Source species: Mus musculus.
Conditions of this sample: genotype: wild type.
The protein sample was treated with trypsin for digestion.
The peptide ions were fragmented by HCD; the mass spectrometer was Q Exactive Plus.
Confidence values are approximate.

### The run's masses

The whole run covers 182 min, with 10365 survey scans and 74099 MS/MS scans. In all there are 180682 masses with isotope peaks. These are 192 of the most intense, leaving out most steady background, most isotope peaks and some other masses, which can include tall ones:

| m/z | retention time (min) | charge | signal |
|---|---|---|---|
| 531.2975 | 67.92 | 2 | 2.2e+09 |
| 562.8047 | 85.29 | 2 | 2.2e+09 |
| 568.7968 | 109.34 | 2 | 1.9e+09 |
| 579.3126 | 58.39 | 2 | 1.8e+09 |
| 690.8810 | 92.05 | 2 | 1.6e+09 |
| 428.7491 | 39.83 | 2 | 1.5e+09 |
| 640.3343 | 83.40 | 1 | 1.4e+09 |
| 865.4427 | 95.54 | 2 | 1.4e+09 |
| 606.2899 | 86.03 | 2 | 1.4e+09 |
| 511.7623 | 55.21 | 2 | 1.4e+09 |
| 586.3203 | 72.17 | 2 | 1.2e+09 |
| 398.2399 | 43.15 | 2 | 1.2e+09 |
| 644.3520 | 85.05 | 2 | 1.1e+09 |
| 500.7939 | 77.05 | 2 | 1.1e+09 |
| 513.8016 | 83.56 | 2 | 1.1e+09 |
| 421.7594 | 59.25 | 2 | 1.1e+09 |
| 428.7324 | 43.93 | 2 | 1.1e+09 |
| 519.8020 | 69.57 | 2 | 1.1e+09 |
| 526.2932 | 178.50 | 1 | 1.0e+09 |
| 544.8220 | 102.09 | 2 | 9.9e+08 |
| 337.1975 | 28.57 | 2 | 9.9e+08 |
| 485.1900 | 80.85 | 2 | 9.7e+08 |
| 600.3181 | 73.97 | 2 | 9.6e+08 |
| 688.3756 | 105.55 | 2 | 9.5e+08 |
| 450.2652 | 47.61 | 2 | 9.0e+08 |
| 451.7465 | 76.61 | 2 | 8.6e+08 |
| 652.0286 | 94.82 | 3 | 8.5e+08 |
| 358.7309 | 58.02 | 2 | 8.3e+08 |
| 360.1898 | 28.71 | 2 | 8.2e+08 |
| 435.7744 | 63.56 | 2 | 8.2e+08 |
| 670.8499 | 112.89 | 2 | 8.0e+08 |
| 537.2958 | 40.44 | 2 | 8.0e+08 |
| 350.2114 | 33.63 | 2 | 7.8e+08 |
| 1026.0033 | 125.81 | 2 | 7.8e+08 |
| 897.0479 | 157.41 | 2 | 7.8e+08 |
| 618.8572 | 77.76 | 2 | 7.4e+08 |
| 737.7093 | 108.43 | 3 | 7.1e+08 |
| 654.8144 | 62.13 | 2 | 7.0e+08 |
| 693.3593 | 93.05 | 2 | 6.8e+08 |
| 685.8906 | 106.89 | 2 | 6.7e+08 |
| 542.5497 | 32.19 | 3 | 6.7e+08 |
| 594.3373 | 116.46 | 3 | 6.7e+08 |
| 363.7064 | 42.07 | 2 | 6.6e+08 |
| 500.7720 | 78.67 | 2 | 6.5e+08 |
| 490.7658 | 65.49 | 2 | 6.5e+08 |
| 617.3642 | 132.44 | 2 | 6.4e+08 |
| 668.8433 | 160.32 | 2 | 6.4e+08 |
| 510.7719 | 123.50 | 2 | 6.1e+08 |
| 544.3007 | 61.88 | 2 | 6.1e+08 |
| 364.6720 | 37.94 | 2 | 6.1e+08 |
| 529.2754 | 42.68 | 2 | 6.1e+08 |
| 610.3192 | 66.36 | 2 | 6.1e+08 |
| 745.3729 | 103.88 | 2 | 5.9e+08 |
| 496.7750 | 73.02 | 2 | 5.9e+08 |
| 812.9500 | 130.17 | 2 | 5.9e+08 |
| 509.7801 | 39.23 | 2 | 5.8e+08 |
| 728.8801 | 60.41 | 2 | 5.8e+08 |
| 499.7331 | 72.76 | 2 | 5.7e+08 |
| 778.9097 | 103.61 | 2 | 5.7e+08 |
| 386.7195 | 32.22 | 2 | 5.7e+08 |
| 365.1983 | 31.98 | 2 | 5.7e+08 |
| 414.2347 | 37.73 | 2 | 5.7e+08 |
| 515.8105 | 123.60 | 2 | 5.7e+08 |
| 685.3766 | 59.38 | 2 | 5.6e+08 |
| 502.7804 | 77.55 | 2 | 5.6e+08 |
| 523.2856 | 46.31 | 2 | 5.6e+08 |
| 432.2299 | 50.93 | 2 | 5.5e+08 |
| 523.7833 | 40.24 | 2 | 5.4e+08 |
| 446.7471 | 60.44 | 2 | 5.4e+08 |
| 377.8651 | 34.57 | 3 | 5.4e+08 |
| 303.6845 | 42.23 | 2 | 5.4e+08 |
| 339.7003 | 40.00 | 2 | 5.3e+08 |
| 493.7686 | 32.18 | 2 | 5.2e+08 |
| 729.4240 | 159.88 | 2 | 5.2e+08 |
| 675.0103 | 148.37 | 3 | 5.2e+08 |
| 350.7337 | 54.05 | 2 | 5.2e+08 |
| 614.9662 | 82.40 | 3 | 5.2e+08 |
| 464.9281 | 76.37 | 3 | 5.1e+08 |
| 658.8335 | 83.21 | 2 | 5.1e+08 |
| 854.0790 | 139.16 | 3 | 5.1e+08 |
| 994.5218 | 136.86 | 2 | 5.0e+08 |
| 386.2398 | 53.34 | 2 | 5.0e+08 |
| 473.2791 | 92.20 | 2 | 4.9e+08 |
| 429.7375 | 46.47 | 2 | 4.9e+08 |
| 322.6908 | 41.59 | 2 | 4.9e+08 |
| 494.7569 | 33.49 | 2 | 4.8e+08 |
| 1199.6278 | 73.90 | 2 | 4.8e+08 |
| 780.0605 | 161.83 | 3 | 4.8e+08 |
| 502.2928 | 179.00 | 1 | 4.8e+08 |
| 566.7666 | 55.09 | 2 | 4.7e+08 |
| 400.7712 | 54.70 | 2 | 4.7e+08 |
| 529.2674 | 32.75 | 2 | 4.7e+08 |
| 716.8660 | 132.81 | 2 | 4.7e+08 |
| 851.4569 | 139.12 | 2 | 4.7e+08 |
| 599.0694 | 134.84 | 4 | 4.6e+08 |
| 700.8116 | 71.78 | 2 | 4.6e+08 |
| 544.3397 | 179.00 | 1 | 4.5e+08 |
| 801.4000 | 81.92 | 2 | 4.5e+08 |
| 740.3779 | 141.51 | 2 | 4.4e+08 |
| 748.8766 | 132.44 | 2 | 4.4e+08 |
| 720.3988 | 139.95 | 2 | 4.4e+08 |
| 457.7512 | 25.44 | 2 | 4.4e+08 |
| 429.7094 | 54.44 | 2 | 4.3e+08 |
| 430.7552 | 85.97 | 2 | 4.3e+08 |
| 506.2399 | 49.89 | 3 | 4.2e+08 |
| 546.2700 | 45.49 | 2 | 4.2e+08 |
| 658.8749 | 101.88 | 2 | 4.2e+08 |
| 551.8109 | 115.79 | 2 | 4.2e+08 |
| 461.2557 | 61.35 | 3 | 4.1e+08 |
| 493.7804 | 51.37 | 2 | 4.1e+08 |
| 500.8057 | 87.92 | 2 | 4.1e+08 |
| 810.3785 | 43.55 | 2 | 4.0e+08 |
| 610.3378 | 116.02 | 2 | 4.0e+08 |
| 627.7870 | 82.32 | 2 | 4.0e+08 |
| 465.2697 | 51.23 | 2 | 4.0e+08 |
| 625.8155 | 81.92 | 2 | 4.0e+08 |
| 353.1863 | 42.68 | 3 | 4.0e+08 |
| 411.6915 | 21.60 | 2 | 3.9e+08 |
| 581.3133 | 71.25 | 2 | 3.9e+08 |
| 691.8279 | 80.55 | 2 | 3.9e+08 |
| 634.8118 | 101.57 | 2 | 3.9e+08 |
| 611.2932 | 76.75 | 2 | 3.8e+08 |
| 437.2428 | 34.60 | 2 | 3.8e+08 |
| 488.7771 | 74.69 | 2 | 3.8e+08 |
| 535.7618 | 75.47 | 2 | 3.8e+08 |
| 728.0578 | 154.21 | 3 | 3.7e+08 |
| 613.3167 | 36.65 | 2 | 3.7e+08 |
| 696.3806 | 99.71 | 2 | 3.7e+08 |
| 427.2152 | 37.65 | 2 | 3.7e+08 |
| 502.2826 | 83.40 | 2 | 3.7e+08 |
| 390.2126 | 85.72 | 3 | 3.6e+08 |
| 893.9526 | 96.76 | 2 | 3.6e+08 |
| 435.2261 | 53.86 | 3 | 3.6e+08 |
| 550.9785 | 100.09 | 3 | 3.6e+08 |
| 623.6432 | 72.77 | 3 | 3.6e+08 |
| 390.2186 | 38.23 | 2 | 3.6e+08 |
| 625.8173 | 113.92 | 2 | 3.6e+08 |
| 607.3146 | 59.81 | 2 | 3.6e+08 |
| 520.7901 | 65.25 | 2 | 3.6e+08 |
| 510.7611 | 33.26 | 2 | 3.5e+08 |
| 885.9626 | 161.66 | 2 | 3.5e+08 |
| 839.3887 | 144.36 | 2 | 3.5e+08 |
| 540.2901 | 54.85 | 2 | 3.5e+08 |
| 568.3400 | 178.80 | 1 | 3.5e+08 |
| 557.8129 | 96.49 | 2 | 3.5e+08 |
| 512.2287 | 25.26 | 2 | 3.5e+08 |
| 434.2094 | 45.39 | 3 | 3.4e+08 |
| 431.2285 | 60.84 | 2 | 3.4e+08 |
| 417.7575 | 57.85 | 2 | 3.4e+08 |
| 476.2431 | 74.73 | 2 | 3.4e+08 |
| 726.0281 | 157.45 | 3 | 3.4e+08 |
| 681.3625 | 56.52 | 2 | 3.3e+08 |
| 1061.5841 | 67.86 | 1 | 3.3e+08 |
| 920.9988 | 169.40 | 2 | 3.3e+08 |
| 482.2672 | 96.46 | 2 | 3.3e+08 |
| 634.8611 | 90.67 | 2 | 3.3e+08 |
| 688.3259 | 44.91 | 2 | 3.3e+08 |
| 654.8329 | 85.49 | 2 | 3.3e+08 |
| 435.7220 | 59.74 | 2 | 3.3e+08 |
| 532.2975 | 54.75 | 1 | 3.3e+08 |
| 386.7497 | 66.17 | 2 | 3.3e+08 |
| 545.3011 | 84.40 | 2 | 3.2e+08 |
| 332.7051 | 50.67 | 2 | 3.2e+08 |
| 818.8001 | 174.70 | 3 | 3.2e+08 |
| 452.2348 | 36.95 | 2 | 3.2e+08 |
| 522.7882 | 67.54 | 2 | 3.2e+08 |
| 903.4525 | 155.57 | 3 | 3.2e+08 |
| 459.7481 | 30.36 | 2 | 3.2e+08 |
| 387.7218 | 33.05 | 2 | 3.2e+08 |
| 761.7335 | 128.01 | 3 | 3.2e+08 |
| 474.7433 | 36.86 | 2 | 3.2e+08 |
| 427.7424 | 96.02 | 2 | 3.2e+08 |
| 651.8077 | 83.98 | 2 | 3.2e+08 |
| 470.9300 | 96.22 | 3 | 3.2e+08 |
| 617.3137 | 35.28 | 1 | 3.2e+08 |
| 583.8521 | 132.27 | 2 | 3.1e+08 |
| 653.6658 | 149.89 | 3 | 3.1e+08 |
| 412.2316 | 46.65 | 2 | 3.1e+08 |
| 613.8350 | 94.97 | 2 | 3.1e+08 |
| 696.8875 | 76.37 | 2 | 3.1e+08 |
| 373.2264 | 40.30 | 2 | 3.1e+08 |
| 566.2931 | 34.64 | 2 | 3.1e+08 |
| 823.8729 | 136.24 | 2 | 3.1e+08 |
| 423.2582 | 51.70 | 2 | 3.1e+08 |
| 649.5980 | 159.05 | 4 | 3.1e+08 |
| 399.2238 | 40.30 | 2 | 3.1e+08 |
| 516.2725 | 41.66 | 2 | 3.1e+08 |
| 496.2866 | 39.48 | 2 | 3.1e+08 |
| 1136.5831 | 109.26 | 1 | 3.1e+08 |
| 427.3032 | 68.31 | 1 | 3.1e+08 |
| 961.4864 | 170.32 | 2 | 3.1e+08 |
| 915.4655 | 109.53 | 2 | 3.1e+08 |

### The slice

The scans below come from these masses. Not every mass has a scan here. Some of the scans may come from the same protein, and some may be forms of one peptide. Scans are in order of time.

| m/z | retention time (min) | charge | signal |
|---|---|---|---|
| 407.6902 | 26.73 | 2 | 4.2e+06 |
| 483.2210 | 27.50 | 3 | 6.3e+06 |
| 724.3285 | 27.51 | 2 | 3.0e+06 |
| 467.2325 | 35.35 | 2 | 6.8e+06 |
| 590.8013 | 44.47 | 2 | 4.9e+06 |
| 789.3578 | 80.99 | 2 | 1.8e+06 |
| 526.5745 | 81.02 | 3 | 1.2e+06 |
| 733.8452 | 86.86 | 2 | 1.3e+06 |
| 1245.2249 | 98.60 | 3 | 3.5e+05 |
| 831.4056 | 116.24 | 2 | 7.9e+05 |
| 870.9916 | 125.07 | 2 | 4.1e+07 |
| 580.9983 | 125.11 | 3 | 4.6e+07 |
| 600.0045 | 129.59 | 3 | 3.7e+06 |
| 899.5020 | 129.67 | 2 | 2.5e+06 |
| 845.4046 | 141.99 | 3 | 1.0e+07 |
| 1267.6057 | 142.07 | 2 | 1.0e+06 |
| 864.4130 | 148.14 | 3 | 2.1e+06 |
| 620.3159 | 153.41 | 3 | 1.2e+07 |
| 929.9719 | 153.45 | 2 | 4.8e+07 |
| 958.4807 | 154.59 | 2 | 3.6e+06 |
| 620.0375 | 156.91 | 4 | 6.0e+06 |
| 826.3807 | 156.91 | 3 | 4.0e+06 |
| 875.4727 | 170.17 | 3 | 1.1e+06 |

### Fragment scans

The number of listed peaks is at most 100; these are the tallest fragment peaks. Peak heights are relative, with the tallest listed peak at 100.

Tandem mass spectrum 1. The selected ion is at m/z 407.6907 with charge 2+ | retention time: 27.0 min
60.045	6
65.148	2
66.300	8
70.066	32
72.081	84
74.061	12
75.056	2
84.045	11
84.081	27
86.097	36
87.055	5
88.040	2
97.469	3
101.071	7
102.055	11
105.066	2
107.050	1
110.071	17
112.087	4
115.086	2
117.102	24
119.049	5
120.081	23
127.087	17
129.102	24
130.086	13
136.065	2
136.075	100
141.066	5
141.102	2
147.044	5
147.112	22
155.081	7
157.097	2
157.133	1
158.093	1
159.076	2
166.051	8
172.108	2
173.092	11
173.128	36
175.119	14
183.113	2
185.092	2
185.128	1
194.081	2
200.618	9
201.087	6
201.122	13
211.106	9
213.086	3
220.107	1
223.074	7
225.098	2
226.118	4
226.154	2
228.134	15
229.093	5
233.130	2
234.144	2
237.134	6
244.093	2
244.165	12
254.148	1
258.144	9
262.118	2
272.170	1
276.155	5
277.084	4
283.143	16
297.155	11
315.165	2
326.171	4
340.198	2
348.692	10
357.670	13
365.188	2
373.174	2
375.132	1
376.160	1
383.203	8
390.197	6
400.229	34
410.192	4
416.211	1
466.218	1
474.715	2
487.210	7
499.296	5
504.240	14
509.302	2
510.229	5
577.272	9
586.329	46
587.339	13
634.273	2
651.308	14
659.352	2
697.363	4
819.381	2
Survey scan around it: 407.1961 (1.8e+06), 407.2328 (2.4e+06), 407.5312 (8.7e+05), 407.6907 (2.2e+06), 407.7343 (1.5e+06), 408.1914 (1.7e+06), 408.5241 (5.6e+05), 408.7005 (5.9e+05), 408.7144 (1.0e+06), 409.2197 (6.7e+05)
Peptide call: none found

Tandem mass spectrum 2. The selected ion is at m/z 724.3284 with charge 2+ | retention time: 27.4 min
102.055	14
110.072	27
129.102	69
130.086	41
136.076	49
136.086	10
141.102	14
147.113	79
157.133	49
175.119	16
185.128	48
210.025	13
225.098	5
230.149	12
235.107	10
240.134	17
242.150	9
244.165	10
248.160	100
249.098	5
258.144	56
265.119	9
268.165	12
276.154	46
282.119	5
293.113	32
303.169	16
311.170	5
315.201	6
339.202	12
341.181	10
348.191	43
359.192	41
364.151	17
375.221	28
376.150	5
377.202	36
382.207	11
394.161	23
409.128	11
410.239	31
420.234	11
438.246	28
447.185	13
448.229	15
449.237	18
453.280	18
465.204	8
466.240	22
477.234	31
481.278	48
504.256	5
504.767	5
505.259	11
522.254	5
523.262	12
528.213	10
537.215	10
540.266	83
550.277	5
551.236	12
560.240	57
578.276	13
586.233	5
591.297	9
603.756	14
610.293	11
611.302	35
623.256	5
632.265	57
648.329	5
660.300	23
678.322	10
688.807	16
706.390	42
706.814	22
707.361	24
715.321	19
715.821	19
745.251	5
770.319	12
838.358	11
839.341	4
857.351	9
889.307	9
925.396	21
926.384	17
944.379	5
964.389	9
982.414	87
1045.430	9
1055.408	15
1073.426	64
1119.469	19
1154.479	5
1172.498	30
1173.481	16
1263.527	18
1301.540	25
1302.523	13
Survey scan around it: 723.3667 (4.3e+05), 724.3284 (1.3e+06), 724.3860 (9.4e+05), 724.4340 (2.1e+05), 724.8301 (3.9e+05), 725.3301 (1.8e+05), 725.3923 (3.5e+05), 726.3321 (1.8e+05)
Peptide call: ALGSHGSC(cam)SSEVEK, near certain, 99%
From: V-type proton ATPase subunit G 1 (Atp6v1g1, Q9CR51)
Labelled peaks: 147.113 y1 +K | 276.154 y2 +E | 375.221 y3 +V | 591.297 y5 +SE | 678.322 y6 +S | 838.358 y7 +C(cam) | 925.396 y8 +S | 982.414 y9 +G | 1119.469 y10 +H | 560.240 y10++ | 603.756 y11++ +S | 1263.527 y12 +G | 632.265 y12++ | 688.807 y13++ +L | 185.128 b2 +AL | 242.150 b3 +G | 466.240 b5 +SH | 523.262 b6 +G | 610.293 b7 +S | 770.319 b8 +C(cam) | 857.351 b9 +S | 944.379 b10 +S | 1073.426 b11 +E | 537.215 b11++ | 1172.498 b12 +V | 1301.540 b13 +E | 129.102 y1-H2O | 130.086 y1-NH3 | 258.144 y2-H2O | 551.236 y10-H2O++ | 623.256 y12-H2O++ | 311.170 b4-H2O | 448.229 b5-H2O | 839.341 b9-H2O | 926.384 b10-H2O | 1055.408 b11-H2O | 528.213 b11-H2O++ | 1154.479 b12-H2O | 157.133 a2 | 438.246 a5 | 1045.430 a11 | 715.321 precursor-H2O++ | 225.098 internal SH | 282.119 internal GSH | 102.055 imm(E) | 110.072 imm(H) | 715.821 precursor-H2O++ iso1

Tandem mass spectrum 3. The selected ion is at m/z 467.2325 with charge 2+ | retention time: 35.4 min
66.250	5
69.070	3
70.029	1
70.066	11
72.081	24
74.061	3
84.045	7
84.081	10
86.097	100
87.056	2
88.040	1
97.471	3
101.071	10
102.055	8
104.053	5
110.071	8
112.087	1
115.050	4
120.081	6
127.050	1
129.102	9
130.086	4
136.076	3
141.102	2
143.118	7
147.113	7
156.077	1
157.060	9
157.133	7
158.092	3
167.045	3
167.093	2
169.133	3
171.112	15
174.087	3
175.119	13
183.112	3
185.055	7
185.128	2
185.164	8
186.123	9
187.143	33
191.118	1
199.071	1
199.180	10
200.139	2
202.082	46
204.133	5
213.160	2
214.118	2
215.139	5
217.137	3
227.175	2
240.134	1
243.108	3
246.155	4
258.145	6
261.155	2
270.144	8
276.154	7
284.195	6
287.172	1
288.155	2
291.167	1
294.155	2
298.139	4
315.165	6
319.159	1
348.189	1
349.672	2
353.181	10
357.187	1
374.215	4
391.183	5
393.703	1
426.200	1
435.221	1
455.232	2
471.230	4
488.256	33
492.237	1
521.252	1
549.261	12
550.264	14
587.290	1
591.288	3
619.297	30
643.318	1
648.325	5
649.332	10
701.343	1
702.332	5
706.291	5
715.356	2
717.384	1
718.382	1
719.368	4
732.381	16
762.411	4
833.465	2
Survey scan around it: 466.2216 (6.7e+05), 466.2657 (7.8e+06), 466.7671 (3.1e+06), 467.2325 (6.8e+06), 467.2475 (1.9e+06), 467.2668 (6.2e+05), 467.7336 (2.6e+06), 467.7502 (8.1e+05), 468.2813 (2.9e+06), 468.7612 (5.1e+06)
Peptide call: SNLMNQAR, near certain, 99%
From: V-type proton ATPase subunit E 1 (Atp6v1e1, P50518)
Labelled peaks: 175.119 y1 +R | 246.155 y2 +A | 374.215 y3 +Q | 488.256 y4 +N | 619.297 y5 +M | 732.381 y6 +L | 202.082 b2 +SN | 315.165 b3 +L | 158.092 y1-NH3 | 357.187 y3-NH3 | 471.230 y4-NH3 | 715.356 y6-NH3 | 185.055 b2-NH3 | 298.139 b3-NH3 | 174.087 a2 | 287.172 a3 | 243.108 internal NQ | 84.045 imm(Q-NH3) | 86.097 imm(L/I) | 87.056 imm(N) | 101.071 imm(Q) | 104.053 imm(M) | 112.087 imm(R-NH3)

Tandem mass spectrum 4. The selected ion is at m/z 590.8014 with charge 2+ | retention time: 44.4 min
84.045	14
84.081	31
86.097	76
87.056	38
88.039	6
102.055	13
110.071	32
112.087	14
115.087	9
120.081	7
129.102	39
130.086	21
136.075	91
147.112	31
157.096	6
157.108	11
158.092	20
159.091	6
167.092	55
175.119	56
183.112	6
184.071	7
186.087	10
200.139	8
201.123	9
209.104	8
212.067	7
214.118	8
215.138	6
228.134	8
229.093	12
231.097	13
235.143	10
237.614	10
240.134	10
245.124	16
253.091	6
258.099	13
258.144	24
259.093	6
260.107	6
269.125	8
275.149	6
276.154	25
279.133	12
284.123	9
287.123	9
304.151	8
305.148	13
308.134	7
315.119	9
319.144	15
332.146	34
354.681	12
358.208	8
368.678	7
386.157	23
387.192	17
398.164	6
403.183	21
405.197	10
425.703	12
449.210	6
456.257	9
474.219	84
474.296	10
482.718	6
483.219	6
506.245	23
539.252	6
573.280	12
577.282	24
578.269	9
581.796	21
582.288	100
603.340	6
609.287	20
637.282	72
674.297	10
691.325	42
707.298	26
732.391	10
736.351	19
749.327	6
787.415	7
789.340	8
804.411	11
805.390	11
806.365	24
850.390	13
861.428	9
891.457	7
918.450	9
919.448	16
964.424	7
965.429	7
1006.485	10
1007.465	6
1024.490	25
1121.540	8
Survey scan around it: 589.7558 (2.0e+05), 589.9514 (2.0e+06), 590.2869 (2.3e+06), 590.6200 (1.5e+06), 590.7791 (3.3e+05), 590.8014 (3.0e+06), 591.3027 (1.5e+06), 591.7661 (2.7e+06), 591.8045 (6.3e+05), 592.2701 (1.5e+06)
Peptide call: RYEEEVSLR, very likely, 90%; else RYEEEVLSR, long shot, 5%
Two adjacent residues could be the other way round.
From: Keratin, type II cuticular Hb1 (Krt81, Q9ERE2) (or a close relative)
Labelled peaks for the first candidate: 175.119 y1 +R | 474.296 y4 +VSL | 603.340 y5 +E | 732.391 y6 +E | 861.428 y7 +E | 1024.490 y8 +Y | 449.210 b3 +RYE | 707.298 b5 +EE | 806.365 b6 +V | 1006.485 b8 +SL | 157.108 y1-H2O | 158.092 y1-NH3 | 358.208 y3-NH3 | 1007.465 y8-NH3 | 789.340 b6-NH3 | 581.796 precursor-H2O++ | 582.288 precursor-NH3++ | 84.045 imm(E-H2O) | 86.097 imm(L/I) | 102.055 imm(E) | 112.087 imm(R-NH3) | 136.075 imm(Y)

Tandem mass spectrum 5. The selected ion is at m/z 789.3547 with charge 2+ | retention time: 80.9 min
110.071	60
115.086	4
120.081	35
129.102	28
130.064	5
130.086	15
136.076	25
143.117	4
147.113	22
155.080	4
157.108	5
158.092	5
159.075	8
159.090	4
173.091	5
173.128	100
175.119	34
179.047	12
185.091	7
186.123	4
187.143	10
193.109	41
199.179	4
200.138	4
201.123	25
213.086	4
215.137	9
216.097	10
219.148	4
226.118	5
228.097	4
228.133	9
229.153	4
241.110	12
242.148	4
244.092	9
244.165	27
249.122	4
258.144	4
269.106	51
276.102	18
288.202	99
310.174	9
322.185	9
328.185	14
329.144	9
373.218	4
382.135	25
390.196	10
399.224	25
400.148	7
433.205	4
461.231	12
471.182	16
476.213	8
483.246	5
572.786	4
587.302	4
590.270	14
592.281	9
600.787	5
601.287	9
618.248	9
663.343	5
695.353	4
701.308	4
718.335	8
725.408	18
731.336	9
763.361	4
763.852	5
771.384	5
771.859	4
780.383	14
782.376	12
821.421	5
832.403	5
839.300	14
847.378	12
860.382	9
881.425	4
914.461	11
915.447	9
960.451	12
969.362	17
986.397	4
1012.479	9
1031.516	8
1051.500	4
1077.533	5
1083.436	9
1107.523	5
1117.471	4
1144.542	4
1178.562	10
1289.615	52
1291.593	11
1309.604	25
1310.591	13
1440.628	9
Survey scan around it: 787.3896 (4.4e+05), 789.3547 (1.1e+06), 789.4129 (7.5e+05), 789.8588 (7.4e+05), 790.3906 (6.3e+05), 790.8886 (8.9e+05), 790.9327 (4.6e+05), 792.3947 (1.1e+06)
Peptide call: HMMAFIEQEANEK, near certain, 99%
From: V-type proton ATPase subunit E 1 (Atp6v1e1, P50518) (or a close relative)
Labelled peaks: 147.113 y1 +K | 390.196 y3 +NE | 461.231 y4 +A | 590.270 y5 +E | 718.335 y6 +Q | 847.378 y7 +E | 960.451 y8 +I | 1107.523 y9 +F | 1178.562 y10 +A | 1309.604 y11 +M | 1440.628 y12 +M | 269.106 b2 +HM | 400.148 b3 +M | 471.182 b4 +A | 618.248 b5 +F | 731.336 b6 +I | 860.382 b7 +E | 1117.471 b9 +QE | 129.102 y1-H2O | 130.086 y1-NH3 | 258.144 y2-H2O | 701.308 y6-NH3 | 1291.593 y11-H2O | 382.135 b3-H2O | 241.110 a2 | 329.144 internal QEA | 110.071 imm(H) | 120.081 imm(F)

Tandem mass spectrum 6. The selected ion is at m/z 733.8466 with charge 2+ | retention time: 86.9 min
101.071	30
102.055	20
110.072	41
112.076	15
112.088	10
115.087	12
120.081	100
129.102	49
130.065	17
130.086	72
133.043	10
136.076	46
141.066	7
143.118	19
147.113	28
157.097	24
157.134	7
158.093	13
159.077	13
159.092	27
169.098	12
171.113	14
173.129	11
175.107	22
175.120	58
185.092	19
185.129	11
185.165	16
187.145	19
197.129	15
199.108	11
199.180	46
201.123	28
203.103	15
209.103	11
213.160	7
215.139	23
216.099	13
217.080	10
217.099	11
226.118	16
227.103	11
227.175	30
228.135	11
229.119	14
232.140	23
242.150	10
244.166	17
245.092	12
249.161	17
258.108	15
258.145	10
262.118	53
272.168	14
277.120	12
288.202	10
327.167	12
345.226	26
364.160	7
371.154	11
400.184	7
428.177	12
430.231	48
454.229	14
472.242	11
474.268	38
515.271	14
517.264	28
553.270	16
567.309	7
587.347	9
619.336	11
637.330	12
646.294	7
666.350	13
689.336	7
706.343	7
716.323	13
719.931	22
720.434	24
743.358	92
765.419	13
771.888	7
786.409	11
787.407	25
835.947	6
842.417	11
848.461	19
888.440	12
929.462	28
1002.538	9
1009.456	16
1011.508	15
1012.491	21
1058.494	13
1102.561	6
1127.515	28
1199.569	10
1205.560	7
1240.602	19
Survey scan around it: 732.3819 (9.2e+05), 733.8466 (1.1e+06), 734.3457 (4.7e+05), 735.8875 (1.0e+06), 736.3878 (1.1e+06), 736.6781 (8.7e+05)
Peptide call: FNFESVPESPGEK, near certain, 99%
From: Trafficking protein particle complex subunit 9 (Trappc9, Q3U0M1)
Labelled peaks: 147.113 y1 +K | 430.231 y4 +PGE | 517.264 y5 +S | 646.294 y6 +E | 743.358 y7 +P | 842.417 y8 +V | 929.462 y9 +S | 1058.494 y10 +E | 1205.560 y11 +F | 262.118 b2 +FN | 129.102 y1-H2O | 130.086 y1-NH3 | 258.145 y2-H2O | 245.092 b2-NH3 | 371.154 internal ESPG | 102.055 imm(E) | 120.081 imm(F)

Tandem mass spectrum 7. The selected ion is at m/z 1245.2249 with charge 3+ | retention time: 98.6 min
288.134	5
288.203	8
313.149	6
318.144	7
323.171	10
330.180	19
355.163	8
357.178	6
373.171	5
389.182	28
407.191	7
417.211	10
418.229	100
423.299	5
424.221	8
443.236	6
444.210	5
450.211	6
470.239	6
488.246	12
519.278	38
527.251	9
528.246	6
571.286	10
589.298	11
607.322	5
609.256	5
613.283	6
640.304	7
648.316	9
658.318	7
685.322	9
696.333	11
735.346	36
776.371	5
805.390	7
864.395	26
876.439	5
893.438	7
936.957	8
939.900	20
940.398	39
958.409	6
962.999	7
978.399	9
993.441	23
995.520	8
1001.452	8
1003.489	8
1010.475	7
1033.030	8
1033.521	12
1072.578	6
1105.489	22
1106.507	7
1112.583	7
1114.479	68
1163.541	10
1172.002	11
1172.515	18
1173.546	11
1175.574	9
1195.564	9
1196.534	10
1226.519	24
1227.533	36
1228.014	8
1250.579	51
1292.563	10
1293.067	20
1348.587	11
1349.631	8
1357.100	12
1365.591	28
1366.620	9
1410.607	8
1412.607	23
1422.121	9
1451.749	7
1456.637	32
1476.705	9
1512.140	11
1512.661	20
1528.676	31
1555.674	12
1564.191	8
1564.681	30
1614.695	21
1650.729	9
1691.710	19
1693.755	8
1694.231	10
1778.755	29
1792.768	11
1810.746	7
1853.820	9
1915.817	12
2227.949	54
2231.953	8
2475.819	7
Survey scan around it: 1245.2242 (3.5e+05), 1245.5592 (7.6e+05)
Peptide call: VTFSATSQAQELQDPSQHSYYDSGLEESETPSSK, near certain, 99%
From: Protocadherin 1 (Pcdh1, F7BJK1)
Labelled peaks: 418.229 y4 | 519.278 y5 +T | 648.316 y6 +E | 735.346 y7 +S | 864.395 y8 +E | 993.441 y9 +E | 1106.507 y10 +L | 1163.541 y11 +G | 1250.579 y12 +S | 1365.591 y13 +D | 1528.676 y14 +Y | 1691.710 y15 +Y | 1778.755 y16 +S | 1915.817 y17 +H | 958.409 y17++ | 2227.949 y20 +PSQ | 1114.479 y20++ | 1172.002 y21++ +D | 1292.563 y23++ +LQ | 1357.100 y24++ +E | 1456.637 y26++ +AQ | 1564.191 y28++ +SQ | 1614.695 y29++ +T | 1693.755 y31++ +SA | 893.438 b9 | 1348.587 y13-NH3 | 1105.489 y20-H2O++ | 1227.533 y22-NH3++ | 1412.607 y25-NH3++ | 1512.140 y27-NH3++ | 1555.674 y28-NH3++ | 330.180 b3-H2O | 417.211 b4-H2O | 488.246 b5-H2O | 589.298 b6-H2O | 1003.489 b10-H2O | 313.149 internal PSQ | 357.178 internal LQD | 373.171 internal DSGL | 407.191 internal TFSA | 450.211 internal PSQH | 1293.067 y23++ iso1

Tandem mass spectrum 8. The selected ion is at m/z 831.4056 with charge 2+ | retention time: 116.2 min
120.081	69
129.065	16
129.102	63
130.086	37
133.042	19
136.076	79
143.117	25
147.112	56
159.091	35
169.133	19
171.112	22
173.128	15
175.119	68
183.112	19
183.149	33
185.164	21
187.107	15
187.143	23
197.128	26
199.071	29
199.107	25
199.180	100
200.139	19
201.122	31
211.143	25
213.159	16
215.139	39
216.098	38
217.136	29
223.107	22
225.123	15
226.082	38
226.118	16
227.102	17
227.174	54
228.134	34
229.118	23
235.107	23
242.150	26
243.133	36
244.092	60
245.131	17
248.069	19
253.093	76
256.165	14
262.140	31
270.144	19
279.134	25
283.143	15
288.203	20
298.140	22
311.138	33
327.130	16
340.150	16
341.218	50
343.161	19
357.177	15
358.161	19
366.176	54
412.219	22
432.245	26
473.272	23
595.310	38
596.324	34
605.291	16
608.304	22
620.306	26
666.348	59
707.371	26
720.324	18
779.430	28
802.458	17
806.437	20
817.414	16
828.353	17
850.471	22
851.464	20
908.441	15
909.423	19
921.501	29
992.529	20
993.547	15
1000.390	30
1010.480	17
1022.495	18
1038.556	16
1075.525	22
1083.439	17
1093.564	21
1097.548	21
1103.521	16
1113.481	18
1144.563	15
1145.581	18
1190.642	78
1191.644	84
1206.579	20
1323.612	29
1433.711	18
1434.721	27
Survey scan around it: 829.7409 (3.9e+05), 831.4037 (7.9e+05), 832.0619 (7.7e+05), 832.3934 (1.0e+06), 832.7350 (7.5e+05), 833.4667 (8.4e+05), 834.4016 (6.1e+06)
Peptide call: LDNLMLELDGTE(cam)NK, long shot, 35%; else other, likely, 65%
From: Gamma-enolase (Eno2, P17183), if the peptide is right
Labelled peaks: 147.112 y1 +K | 605.291 y5 | 720.324 y6 +D | 1075.525 y9 +LEL | 1206.579 y10 +M | 1433.711 y12 +NL | 229.118 b2 +LD | 343.161 b3 +N | 129.102 y1-H2O | 130.086 y1-NH3 | 201.122 a2 | 1434.721 y12 iso1

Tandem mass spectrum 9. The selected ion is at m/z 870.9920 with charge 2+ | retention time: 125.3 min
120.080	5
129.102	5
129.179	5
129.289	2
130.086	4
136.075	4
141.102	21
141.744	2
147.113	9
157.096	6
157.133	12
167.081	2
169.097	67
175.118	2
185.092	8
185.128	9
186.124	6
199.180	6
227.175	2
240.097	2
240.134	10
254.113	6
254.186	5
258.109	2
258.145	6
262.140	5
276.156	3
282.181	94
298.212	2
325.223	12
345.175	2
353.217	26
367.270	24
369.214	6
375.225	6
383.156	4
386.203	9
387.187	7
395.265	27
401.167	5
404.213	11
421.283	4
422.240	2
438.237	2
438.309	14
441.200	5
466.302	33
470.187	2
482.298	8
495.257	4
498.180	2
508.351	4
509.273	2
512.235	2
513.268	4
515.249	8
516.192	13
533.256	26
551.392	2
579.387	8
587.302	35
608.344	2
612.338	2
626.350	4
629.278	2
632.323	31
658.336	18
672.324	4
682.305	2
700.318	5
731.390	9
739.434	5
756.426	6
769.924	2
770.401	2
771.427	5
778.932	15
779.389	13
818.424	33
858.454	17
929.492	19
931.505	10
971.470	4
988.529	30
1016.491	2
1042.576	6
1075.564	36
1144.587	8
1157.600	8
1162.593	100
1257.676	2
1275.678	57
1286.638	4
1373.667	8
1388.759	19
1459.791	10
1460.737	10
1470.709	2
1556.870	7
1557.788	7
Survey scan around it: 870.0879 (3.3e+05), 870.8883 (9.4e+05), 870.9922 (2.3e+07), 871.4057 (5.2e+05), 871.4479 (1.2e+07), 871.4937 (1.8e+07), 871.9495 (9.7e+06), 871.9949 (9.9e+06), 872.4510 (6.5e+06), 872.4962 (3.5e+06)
Peptide call: IAPALISSGISVVEQEK, near certain, 99%
From: Gamma-enolase (Eno2, P17183)
Labelled peaks: 147.113 y1 +K | 276.156 y2 +E | 404.213 y3 +Q | 533.256 y4 +E | 632.323 y5 +V | 731.390 y6 +V | 818.424 y7 +S | 931.505 y8 +I | 988.529 y9 +G | 1075.564 y10 +S | 1162.593 y11 +S | 1275.678 y12 +I | 1388.759 y13 +L | 1459.791 y14 +A | 778.932 y15++ +P | 185.128 b2 +IA | 282.181 b3 +P | 353.217 b4 +A | 466.302 b5 +L | 579.387 b6 +I | 129.102 y1-H2O | 130.086 y1-NH3 | 258.145 y2-H2O | 386.203 y3-H2O | 387.187 y3-NH3 | 515.249 y4-H2O | 1144.587 y11-H2O | 1257.676 y12-H2O | 769.924 y15-H2O++ | 157.133 a2 | 254.186 a3 | 325.223 a4 | 438.309 a5 | 551.392 a6 | 141.102 internal AP-CO | 169.097 internal AP | 199.180 internal LI-CO | 227.175 internal LI | 240.097 internal EQ-H2O | 240.134 internal APA | 258.109 internal EQ | 298.212 internal ALI | 345.175 internal ISSG | 395.265 internal PALI | 482.298 internal PALIS
Likely interfering peptide: ALPSSEDLASLAPDLDK [z=2] - 262.140 y2 | 369.214 b4 | 375.225 y3 | 587.302 y5 | 658.336 y6 | 700.318 b7 | 771.427 y7 | 858.454 y8 | 929.492 y9 | 971.470 b10 | 1042.576 y10 | 1157.600 y11 | 1286.638 y12

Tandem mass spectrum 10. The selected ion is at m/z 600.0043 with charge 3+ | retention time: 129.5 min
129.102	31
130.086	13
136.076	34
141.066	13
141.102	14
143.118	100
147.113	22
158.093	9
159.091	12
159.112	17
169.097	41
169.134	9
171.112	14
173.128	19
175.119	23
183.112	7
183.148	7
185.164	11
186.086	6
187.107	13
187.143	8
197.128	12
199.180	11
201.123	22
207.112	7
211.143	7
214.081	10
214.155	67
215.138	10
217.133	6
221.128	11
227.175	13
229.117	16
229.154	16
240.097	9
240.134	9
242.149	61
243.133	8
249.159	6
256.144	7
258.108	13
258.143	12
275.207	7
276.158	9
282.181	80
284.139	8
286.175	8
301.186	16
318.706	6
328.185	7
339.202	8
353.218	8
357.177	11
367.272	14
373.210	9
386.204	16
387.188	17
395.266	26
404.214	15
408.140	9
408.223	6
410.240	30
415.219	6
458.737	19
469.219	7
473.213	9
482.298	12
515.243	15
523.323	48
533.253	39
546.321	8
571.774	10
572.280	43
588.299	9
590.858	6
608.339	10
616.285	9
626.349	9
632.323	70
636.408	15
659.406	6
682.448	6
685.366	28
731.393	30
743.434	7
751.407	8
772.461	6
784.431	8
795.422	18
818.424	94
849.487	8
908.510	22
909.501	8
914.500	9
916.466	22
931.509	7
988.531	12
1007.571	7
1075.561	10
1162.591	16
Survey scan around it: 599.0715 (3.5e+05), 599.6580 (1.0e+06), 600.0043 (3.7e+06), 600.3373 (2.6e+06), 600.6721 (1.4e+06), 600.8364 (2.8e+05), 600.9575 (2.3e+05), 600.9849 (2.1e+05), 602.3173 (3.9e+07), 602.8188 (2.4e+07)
Compared with scan 9, this peptide measures about 57.02 Da heavier. Shared peaks include scan 9's y4, y5, y6, y7, y8, y9, y10 and y11. Moved by the same mass: that scan's b2 to 242.149, b3 to 339.202, b4 to 410.240, b5 to 523.323, b6 to 636.408.
Peptide call: (cam)-IAPALISSGISVVEQEK, very likely, 90%
From: Gamma-enolase (Eno2, P17183)
Labelled peaks: 147.113 y1 +K | 276.158 y2 +E | 404.214 y3 +Q | 533.253 y4 +E | 632.323 y5 +V | 731.393 y6 +V | 818.424 y7 +S | 931.509 y8 +I | 988.531 y9 +G | 1075.561 y10 +S | 1162.591 y11 +S | 171.112 b1 +(cam)-I | 242.149 b2 +A | 339.202 b3 +P | 410.240 b4 +A | 523.323 b5 +L | 636.408 b6 +I | 129.102 y1-H2O | 130.086 y1-NH3 | 258.143 y2-H2O | 386.204 y3-H2O | 387.188 y3-NH3 | 515.243 y4-H2O | 849.487 b9-H2O | 143.118 a1 | 214.155 a2 | 141.102 internal AP-CO | 159.112 internal SV-CO | 169.097 internal AP | 173.128 internal IS-CO | 183.112 internal IS-H2O | 187.107 internal SV | 199.180 internal LI-CO | 201.123 internal IS | 227.175 internal LI | 229.117 internal VE | 240.097 internal EQ-H2O | 240.134 internal APA | 258.108 internal EQ | 282.181 internal PAL | 286.175 internal SVV | 328.185 internal VVE | 353.218 internal APAL | 357.177 internal VEQ | 395.266 internal PALI | 415.219 internal SVVE | 482.298 internal PALIS

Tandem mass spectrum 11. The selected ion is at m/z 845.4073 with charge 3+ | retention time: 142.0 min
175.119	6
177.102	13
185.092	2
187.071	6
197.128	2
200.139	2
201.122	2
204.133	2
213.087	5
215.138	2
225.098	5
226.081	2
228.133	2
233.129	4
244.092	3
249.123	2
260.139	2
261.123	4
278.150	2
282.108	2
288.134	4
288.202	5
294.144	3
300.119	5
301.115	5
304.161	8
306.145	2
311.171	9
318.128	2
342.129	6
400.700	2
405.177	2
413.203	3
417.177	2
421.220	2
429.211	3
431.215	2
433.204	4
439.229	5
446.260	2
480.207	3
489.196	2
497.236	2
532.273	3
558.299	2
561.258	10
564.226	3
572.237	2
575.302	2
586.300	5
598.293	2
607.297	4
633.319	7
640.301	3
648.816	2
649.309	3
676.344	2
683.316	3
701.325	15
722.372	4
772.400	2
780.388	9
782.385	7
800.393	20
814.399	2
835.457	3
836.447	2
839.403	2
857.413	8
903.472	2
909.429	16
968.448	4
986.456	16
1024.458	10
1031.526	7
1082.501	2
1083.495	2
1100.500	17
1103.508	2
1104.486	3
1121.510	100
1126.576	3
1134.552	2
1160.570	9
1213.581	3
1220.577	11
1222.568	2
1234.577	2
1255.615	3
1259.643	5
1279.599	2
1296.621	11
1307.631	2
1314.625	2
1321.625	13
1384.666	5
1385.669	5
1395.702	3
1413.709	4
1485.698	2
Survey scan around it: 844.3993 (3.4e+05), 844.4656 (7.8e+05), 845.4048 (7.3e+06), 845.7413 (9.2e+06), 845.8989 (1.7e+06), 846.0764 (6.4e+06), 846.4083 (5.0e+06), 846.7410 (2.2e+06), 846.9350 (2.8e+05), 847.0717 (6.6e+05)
Peptide call: HSTIFDVGENLTVPDEFTVEER, near certain, 99%
From: Mitochondrial adenyl nucleotide antiporter SLC25A25 (Slc25a25, A2ASZ8)
Labelled peaks: 175.119 y1 +R | 304.161 y2 +E | 433.204 y3 +E | 532.273 y4 +V | 633.319 y5 +T | 780.388 y6 +F | 909.429 y7 +E | 1024.458 y8 +D | 1121.510 y9 +P | 561.258 y9++ | 1220.577 y10 +V | 1321.625 y11 +T | 839.403 y14++ +ENL | 225.098 b2 +HS | 439.229 b4 +TI | 586.300 b5 +F | 701.325 b6 +D | 800.393 b7 +V | 400.700 b7++ | 857.413 b8 +G | 429.211 b8++ | 986.456 b9 +E | 1100.500 b10 +N | 1213.581 b11 +L | 607.297 b11++ | 1314.625 b12 +T | 1413.709 b13 +V | 1103.508 y9-H2O | 1104.486 y9-NH3 | 421.220 b4-H2O | 683.316 b6-H2O | 782.385 b7-H2O | 968.448 b9-H2O | 598.293 b11-H2O++ | 1296.621 b12-H2O | 648.816 b12-H2O++ | 649.309 b12-NH3++ | 558.299 a5 | 772.400 a7 | 185.092 internal PD-CO | 187.071 internal GE | 197.128 internal VP | 200.139 internal NL-CO | 201.122 internal TV | 213.087 internal PD | 215.138 internal TI | 226.081 internal EN-H2O | 228.133 internal NL | 244.092 internal EN | 249.123 internal FT | 301.115 internal GEN | 342.129 internal PDE | 413.203 internal TVPD | 489.196 internal PDEF

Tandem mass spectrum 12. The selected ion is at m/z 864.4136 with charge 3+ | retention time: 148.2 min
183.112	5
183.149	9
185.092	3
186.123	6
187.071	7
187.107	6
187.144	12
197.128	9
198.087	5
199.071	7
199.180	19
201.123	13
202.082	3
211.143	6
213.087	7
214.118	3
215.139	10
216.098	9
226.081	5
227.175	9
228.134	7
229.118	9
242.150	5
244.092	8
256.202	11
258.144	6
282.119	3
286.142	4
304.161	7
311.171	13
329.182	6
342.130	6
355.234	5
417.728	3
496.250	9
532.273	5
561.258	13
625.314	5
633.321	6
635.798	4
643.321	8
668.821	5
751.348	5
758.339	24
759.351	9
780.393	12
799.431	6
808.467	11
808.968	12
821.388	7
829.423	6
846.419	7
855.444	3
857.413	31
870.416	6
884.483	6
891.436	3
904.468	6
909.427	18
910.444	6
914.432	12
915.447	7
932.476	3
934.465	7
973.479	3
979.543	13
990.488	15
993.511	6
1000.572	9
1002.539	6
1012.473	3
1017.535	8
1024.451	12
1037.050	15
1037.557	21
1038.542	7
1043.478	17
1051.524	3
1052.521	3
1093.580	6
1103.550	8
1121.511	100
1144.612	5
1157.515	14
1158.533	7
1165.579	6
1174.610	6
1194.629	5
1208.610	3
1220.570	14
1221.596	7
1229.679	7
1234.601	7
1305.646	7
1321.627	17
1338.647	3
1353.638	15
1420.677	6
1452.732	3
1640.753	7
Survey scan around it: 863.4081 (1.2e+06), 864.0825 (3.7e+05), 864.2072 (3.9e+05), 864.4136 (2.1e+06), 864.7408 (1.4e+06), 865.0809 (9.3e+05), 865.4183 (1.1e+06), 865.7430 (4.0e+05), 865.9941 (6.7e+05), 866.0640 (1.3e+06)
Peptide call: H(cam)STIFDVGENLTVPDEFTVEER, toss-up, 50%; else (cam)-HSTIFDVGENLTVPDEFTVEER, long shot, 20%; else other, long shot, 30%
The doubt is over which residue is modified.
From: Mitochondrial adenyl nucleotide antiporter SLC25A25 (Slc25a25, A2ASZ8), if the peptide is right
Labelled peaks for the first candidate: 304.161 y2 +ER | 532.273 y4 +VE | 633.321 y5 +T | 780.393 y6 +F | 909.427 y7 +E | 1024.451 y8 +D | 1121.511 y9 +P | 561.258 y9++ | 1220.570 y10 +V | 1321.627 y11 +T | 282.119 b2 +H(cam)S | 496.250 b4 +TI | 643.321 b5 +F | 758.339 b6 +D | 857.413 b7 +V | 914.432 b8 +G | 1043.478 b9 +E | 1157.515 b10 +N | 635.798 b11++ +L | 625.314 b5-H2O | 1353.638 b12-H2O | 1452.732 b13-H2O | 829.423 a7 | 311.171 internal NLT-H2O | 329.182 internal NLT | 342.130 internal PDE

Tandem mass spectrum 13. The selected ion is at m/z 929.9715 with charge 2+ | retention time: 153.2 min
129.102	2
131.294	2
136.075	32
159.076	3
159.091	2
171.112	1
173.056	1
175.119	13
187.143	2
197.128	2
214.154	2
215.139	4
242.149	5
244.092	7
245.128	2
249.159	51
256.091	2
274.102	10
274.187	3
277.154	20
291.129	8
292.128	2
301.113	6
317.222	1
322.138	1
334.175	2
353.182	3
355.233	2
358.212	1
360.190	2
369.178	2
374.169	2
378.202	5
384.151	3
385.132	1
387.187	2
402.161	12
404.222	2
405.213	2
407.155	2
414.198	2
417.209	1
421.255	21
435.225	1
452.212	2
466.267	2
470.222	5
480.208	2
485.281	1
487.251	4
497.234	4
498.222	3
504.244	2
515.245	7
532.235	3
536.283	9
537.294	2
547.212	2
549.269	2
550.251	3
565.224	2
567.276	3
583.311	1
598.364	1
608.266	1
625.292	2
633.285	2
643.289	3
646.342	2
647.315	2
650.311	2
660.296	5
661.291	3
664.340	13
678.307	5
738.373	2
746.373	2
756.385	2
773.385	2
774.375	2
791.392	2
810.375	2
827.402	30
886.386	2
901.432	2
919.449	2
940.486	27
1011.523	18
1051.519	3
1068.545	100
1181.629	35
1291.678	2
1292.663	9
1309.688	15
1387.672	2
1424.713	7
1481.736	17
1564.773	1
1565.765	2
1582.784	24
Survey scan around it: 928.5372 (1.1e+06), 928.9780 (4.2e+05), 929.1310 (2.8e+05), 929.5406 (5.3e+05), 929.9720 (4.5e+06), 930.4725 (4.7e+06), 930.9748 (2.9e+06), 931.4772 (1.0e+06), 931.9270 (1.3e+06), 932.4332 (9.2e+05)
Peptide call: YITGDQLGALYQDFVR, near certain, 99%
From: Gamma-enolase (Eno2, P17183)
Labelled peaks: 175.119 y1 +R | 274.187 y2 +V | 421.255 y3 +F | 536.283 y4 +D | 664.340 y5 +Q | 827.402 y6 +Y | 940.486 y7 +L | 1011.523 y8 +A | 1068.545 y9 +G | 1181.629 y10 +L | 1309.688 y11 +Q | 1424.713 y12 +D | 1481.736 y13 +G | 1582.784 y14 +T | 277.154 b2 +YI | 378.202 b3 +T | 435.225 b4 +G | 550.251 b5 +D | 678.307 b6 +Q | 791.392 b7 +L | 919.449 b9 +GA | 647.315 y5-NH3 | 810.375 y6-NH3 | 1051.519 y9-NH3 | 1291.678 y11-H2O | 1292.663 y11-NH3 | 1564.773 y14-H2O | 1565.765 y14-NH3 | 360.190 b3-H2O | 417.209 b4-H2O | 532.235 b5-H2O | 660.296 b6-H2O | 773.385 b7-H2O | 901.432 b9-H2O | 249.159 a2 | 650.311 a6 | 159.076 internal TG | 171.112 internal LG | 173.056 internal GD | 187.143 internal IT-CO | 197.128 internal IT-H2O | 214.154 internal QL-CO | 215.139 internal IT | 242.149 internal QL | 244.092 internal DQ | 256.091 internal TGD-H2O | 274.102 internal TGD | 292.128 internal YQ | 301.113 internal GDQ | 355.233 internal LGAL | 387.187 internal ITGD | 402.161 internal TGDQ | 405.213 internal LYQ | 407.155 internal YQD | 414.198 internal GDQL | 136.075 imm(Y)

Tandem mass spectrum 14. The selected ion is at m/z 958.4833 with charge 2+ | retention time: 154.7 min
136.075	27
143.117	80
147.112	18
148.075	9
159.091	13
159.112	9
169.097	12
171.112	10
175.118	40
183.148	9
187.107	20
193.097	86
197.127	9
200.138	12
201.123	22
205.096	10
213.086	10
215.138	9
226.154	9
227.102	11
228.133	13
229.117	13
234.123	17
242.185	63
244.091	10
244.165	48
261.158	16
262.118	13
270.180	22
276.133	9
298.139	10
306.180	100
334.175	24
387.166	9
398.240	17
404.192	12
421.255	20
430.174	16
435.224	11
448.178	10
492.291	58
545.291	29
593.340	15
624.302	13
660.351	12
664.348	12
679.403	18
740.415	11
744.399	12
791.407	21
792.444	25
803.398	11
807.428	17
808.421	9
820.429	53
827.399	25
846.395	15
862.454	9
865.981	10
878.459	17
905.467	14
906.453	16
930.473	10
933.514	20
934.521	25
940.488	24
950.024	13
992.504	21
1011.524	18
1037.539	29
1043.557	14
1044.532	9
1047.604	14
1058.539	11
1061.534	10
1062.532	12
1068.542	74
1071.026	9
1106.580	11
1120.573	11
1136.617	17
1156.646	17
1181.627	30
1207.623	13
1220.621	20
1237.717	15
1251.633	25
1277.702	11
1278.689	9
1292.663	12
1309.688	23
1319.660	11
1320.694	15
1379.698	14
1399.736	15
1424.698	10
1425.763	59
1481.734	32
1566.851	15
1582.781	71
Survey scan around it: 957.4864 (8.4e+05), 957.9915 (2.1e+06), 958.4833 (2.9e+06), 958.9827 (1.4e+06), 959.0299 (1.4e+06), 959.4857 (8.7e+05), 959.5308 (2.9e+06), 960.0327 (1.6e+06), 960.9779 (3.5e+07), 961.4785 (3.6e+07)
Against scan 13, the neutral mass is about 57.02 Da heavier. The peaks in common include that scan's y6, y7, y8, y9, y10, y11, y13 and y14. Shifted by that mass: scan 13's b2 to 334.175, b3 to 435.224.
Peptide call: (cam)-YITGDQLGALYQDFVR, likely, 70%; else other, long shot, 30%
From: Gamma-enolase (Eno2, P17183), if the peptide is right
Labelled peaks: 175.118 y1 +R | 421.255 y3 +FV | 827.399 y6 +YQD | 940.488 y7 +L | 1011.524 y8 +A | 1068.542 y9 +G | 1181.627 y10 +L | 1309.688 y11 +Q | 1481.734 y13 +GD | 1582.781 y14 +T | 334.175 b2 +(cam)-YI | 435.224 b3 +T | 1292.663 y11-NH3 | 193.097 a1 | 306.180 a2 | 136.075 imm(Y)

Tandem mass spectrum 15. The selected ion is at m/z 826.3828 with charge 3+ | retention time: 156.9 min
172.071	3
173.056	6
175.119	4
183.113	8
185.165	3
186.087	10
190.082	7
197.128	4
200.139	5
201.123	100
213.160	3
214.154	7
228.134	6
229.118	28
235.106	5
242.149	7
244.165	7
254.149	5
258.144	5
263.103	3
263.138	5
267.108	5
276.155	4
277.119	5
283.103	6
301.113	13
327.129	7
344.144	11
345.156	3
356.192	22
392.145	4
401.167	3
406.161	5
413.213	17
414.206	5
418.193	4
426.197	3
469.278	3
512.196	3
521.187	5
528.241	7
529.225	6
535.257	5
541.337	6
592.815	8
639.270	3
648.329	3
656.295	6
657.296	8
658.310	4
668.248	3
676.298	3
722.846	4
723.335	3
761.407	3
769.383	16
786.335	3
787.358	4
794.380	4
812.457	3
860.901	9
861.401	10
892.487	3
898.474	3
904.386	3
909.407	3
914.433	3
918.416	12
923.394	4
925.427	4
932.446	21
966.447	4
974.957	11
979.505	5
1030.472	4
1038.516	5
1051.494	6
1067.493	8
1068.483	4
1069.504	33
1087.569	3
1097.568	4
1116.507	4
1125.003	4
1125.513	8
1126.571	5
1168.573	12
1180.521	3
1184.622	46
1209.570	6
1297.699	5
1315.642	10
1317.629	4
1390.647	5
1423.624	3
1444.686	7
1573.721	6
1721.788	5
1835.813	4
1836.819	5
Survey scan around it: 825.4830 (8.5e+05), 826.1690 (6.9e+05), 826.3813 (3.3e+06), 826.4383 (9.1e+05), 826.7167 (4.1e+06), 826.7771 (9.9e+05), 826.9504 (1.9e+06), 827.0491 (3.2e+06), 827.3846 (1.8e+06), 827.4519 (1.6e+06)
Peptide call: DLDGQLDFEEFVHYLQDHEK, near certain, 99%
From: Mitochondrial adenyl nucleotide antiporter SLC25A25 (Slc25a25, A2ASZ8)
Labelled peaks: 276.155 y2 +EK | 413.213 y3 +H | 528.241 y4 +D | 656.295 y5 +Q | 769.383 y6 +L | 932.446 y7 +Y | 1069.504 y8 +H | 535.257 y8++ | 1168.573 y9 +V | 1315.642 y10 +F | 1444.686 y11 +E | 722.846 y11++ | 1573.721 y12 +E | 860.901 y13++ +F | 1835.813 y14 +D | 918.416 y14++ | 974.957 y15++ +L | 1067.493 y17++ +GQ | 1125.003 y18++ +D | 229.118 b2 +DL | 344.144 b3 +D | 401.167 b4 +G | 529.225 b5 +Q | 258.144 y2-H2O | 639.270 y5-NH3 | 914.433 y7-H2O | 1051.494 y8-H2O | 909.407 y14-H2O++ | 1030.472 y16-NH3++ | 1116.507 y18-NH3++ | 512.196 b5-NH3 | 966.447 b16-H2O++ | 201.123 a2 | 173.056 internal DG | 186.087 internal GQ | 214.154 internal QL-CO | 235.106 internal DF-CO | 242.149 internal QL | 263.103 internal DF | 267.108 internal HE | 277.119 internal FE | 301.113 internal DGQ | 392.145 internal DFE | 406.161 internal FEE | 521.187 internal DFEE | 861.401 y13++ iso1 | 1125.513 y18++ iso1 | 1836.819 y14 iso1
Likely interfering peptide: NLQIPPEDLIEMLK [z=2] - 228.134 b2 | 356.192 b3 | 469.278 b4 | 1087.569 y9 | 1184.622 y10 | 1297.699 y11

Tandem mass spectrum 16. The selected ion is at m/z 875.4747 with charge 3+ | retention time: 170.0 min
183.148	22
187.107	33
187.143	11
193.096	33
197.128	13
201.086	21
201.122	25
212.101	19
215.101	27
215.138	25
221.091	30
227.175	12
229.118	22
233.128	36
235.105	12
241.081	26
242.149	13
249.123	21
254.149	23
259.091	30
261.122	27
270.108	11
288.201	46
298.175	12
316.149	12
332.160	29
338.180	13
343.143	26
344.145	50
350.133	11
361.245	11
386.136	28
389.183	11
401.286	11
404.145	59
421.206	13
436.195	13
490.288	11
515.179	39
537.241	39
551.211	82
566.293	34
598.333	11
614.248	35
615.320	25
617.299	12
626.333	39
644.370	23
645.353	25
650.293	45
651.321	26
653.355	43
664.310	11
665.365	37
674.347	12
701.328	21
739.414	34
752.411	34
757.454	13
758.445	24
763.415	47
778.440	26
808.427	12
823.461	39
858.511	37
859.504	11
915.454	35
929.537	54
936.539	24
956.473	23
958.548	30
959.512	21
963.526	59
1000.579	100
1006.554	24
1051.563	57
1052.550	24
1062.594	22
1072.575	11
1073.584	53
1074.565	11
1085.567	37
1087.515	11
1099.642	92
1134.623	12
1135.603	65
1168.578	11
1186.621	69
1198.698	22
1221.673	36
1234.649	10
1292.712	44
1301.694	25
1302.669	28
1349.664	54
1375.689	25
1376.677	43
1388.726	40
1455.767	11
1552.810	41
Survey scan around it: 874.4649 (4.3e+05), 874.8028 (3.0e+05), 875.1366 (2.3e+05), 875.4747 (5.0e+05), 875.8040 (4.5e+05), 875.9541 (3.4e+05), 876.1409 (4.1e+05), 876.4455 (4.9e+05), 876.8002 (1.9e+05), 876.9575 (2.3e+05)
Peptide call: GYIPNMLGIIPYAGIDLAVYETLK, near certain, 99%
From: Mitochondrial adenyl nucleotide antiporter SLC25A25 (Slc25a25, A2ASZ8)
Labelled peaks: 361.245 y3 +TLK | 490.288 y4 +E | 653.355 y5 +Y | 752.411 y6 +V | 823.461 y7 +A | 936.539 y8 +L | 1051.563 y9 +D | 1221.673 y11 +GI | 1292.712 y12 +A | 1455.767 y13 +Y | 1552.810 y14 +P | 221.091 b2 +GY | 959.512 b9 | 1072.575 b10 +I | 193.096 a2

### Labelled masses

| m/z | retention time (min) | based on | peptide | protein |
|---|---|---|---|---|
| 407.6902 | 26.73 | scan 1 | unlabelled | - |
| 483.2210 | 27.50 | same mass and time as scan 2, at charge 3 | ALGSHGSC(cam)SSEVEK | Atp6v1g1 |
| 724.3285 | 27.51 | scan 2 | ALGSHGSC(cam)SSEVEK | Atp6v1g1 |
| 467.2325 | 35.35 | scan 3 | SNLMNQAR | Atp6v1e1 |
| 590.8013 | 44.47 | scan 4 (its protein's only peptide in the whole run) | RYEEEVSLR | Krt81 (or a close relative) (rests on one peptide) |
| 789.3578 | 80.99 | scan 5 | HMMAFIEQEANEK | Atp6v1e1 (or a close relative) |
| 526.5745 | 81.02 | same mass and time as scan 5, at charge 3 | HMMAFIEQEANEK | Atp6v1e1 (or a close relative) |
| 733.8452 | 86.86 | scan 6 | FNFESVPESPGEK | Trappc9 |
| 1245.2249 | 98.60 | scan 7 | VTFSATSQAQELQDPSQHSYYDSGLEESETPSSK | Pcdh1 |
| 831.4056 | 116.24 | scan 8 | LDNLMLELDGTE(cam)NK (only a guess) | Eno2, if the peptide is right |
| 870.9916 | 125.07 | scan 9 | IAPALISSGISVVEQEK | Eno2 |
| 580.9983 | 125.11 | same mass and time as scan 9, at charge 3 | IAPALISSGISVVEQEK | Eno2 |
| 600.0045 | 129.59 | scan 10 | (cam)-IAPALISSGISVVEQEK | Eno2 |
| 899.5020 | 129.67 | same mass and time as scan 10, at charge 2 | (cam)-IAPALISSGISVVEQEK | Eno2 |
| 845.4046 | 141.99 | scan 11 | HSTIFDVGENLTVPDEFTVEER | Slc25a25 |
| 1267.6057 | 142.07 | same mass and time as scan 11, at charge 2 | HSTIFDVGENLTVPDEFTVEER | Slc25a25 |
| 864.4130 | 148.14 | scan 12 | H(cam)STIFDVGENLTVPDEFTVEER (only a guess) | Slc25a25, if the peptide is right |
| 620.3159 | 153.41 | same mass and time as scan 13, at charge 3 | YITGDQLGALYQDFVR | Eno2 |
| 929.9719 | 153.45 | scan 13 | YITGDQLGALYQDFVR | Eno2 |
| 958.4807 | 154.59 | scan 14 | (cam)-YITGDQLGALYQDFVR (uncertain) | Eno2, if the peptide is right |
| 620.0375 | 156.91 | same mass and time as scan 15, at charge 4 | DLDGQLDFEEFVHYLQDHEK | Slc25a25 |
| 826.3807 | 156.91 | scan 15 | DLDGQLDFEEFVHYLQDHEK | Slc25a25 |
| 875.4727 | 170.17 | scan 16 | GYIPNMLGIIPYAGIDLAVYETLK | Slc25a25 |

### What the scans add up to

- Scans 3 and 5: 2 peptides of V-type proton ATPase subunit E 1 (Atp6v1e1, P50518). These scans cover residues 14-26 and 73-80 of its 226 residues. 1 of the peptides could also come from a close relative.
- Scans 9, 10 and 13: 2 peptides of Gamma-enolase (Eno2, P17183). These scans cover residues 73-89 and 270-285 of its 434 residues. Scans 8 and 14 may belong here too.
- Scans 11, 15 and 16: 3 peptides of Mitochondrial adenyl nucleotide antiporter SLC25A25 (Slc25a25, A2ASZ8). These scans cover residues 62-81, 160-181 and 338-361 of its 469 residues. Scan 12 may belong here too.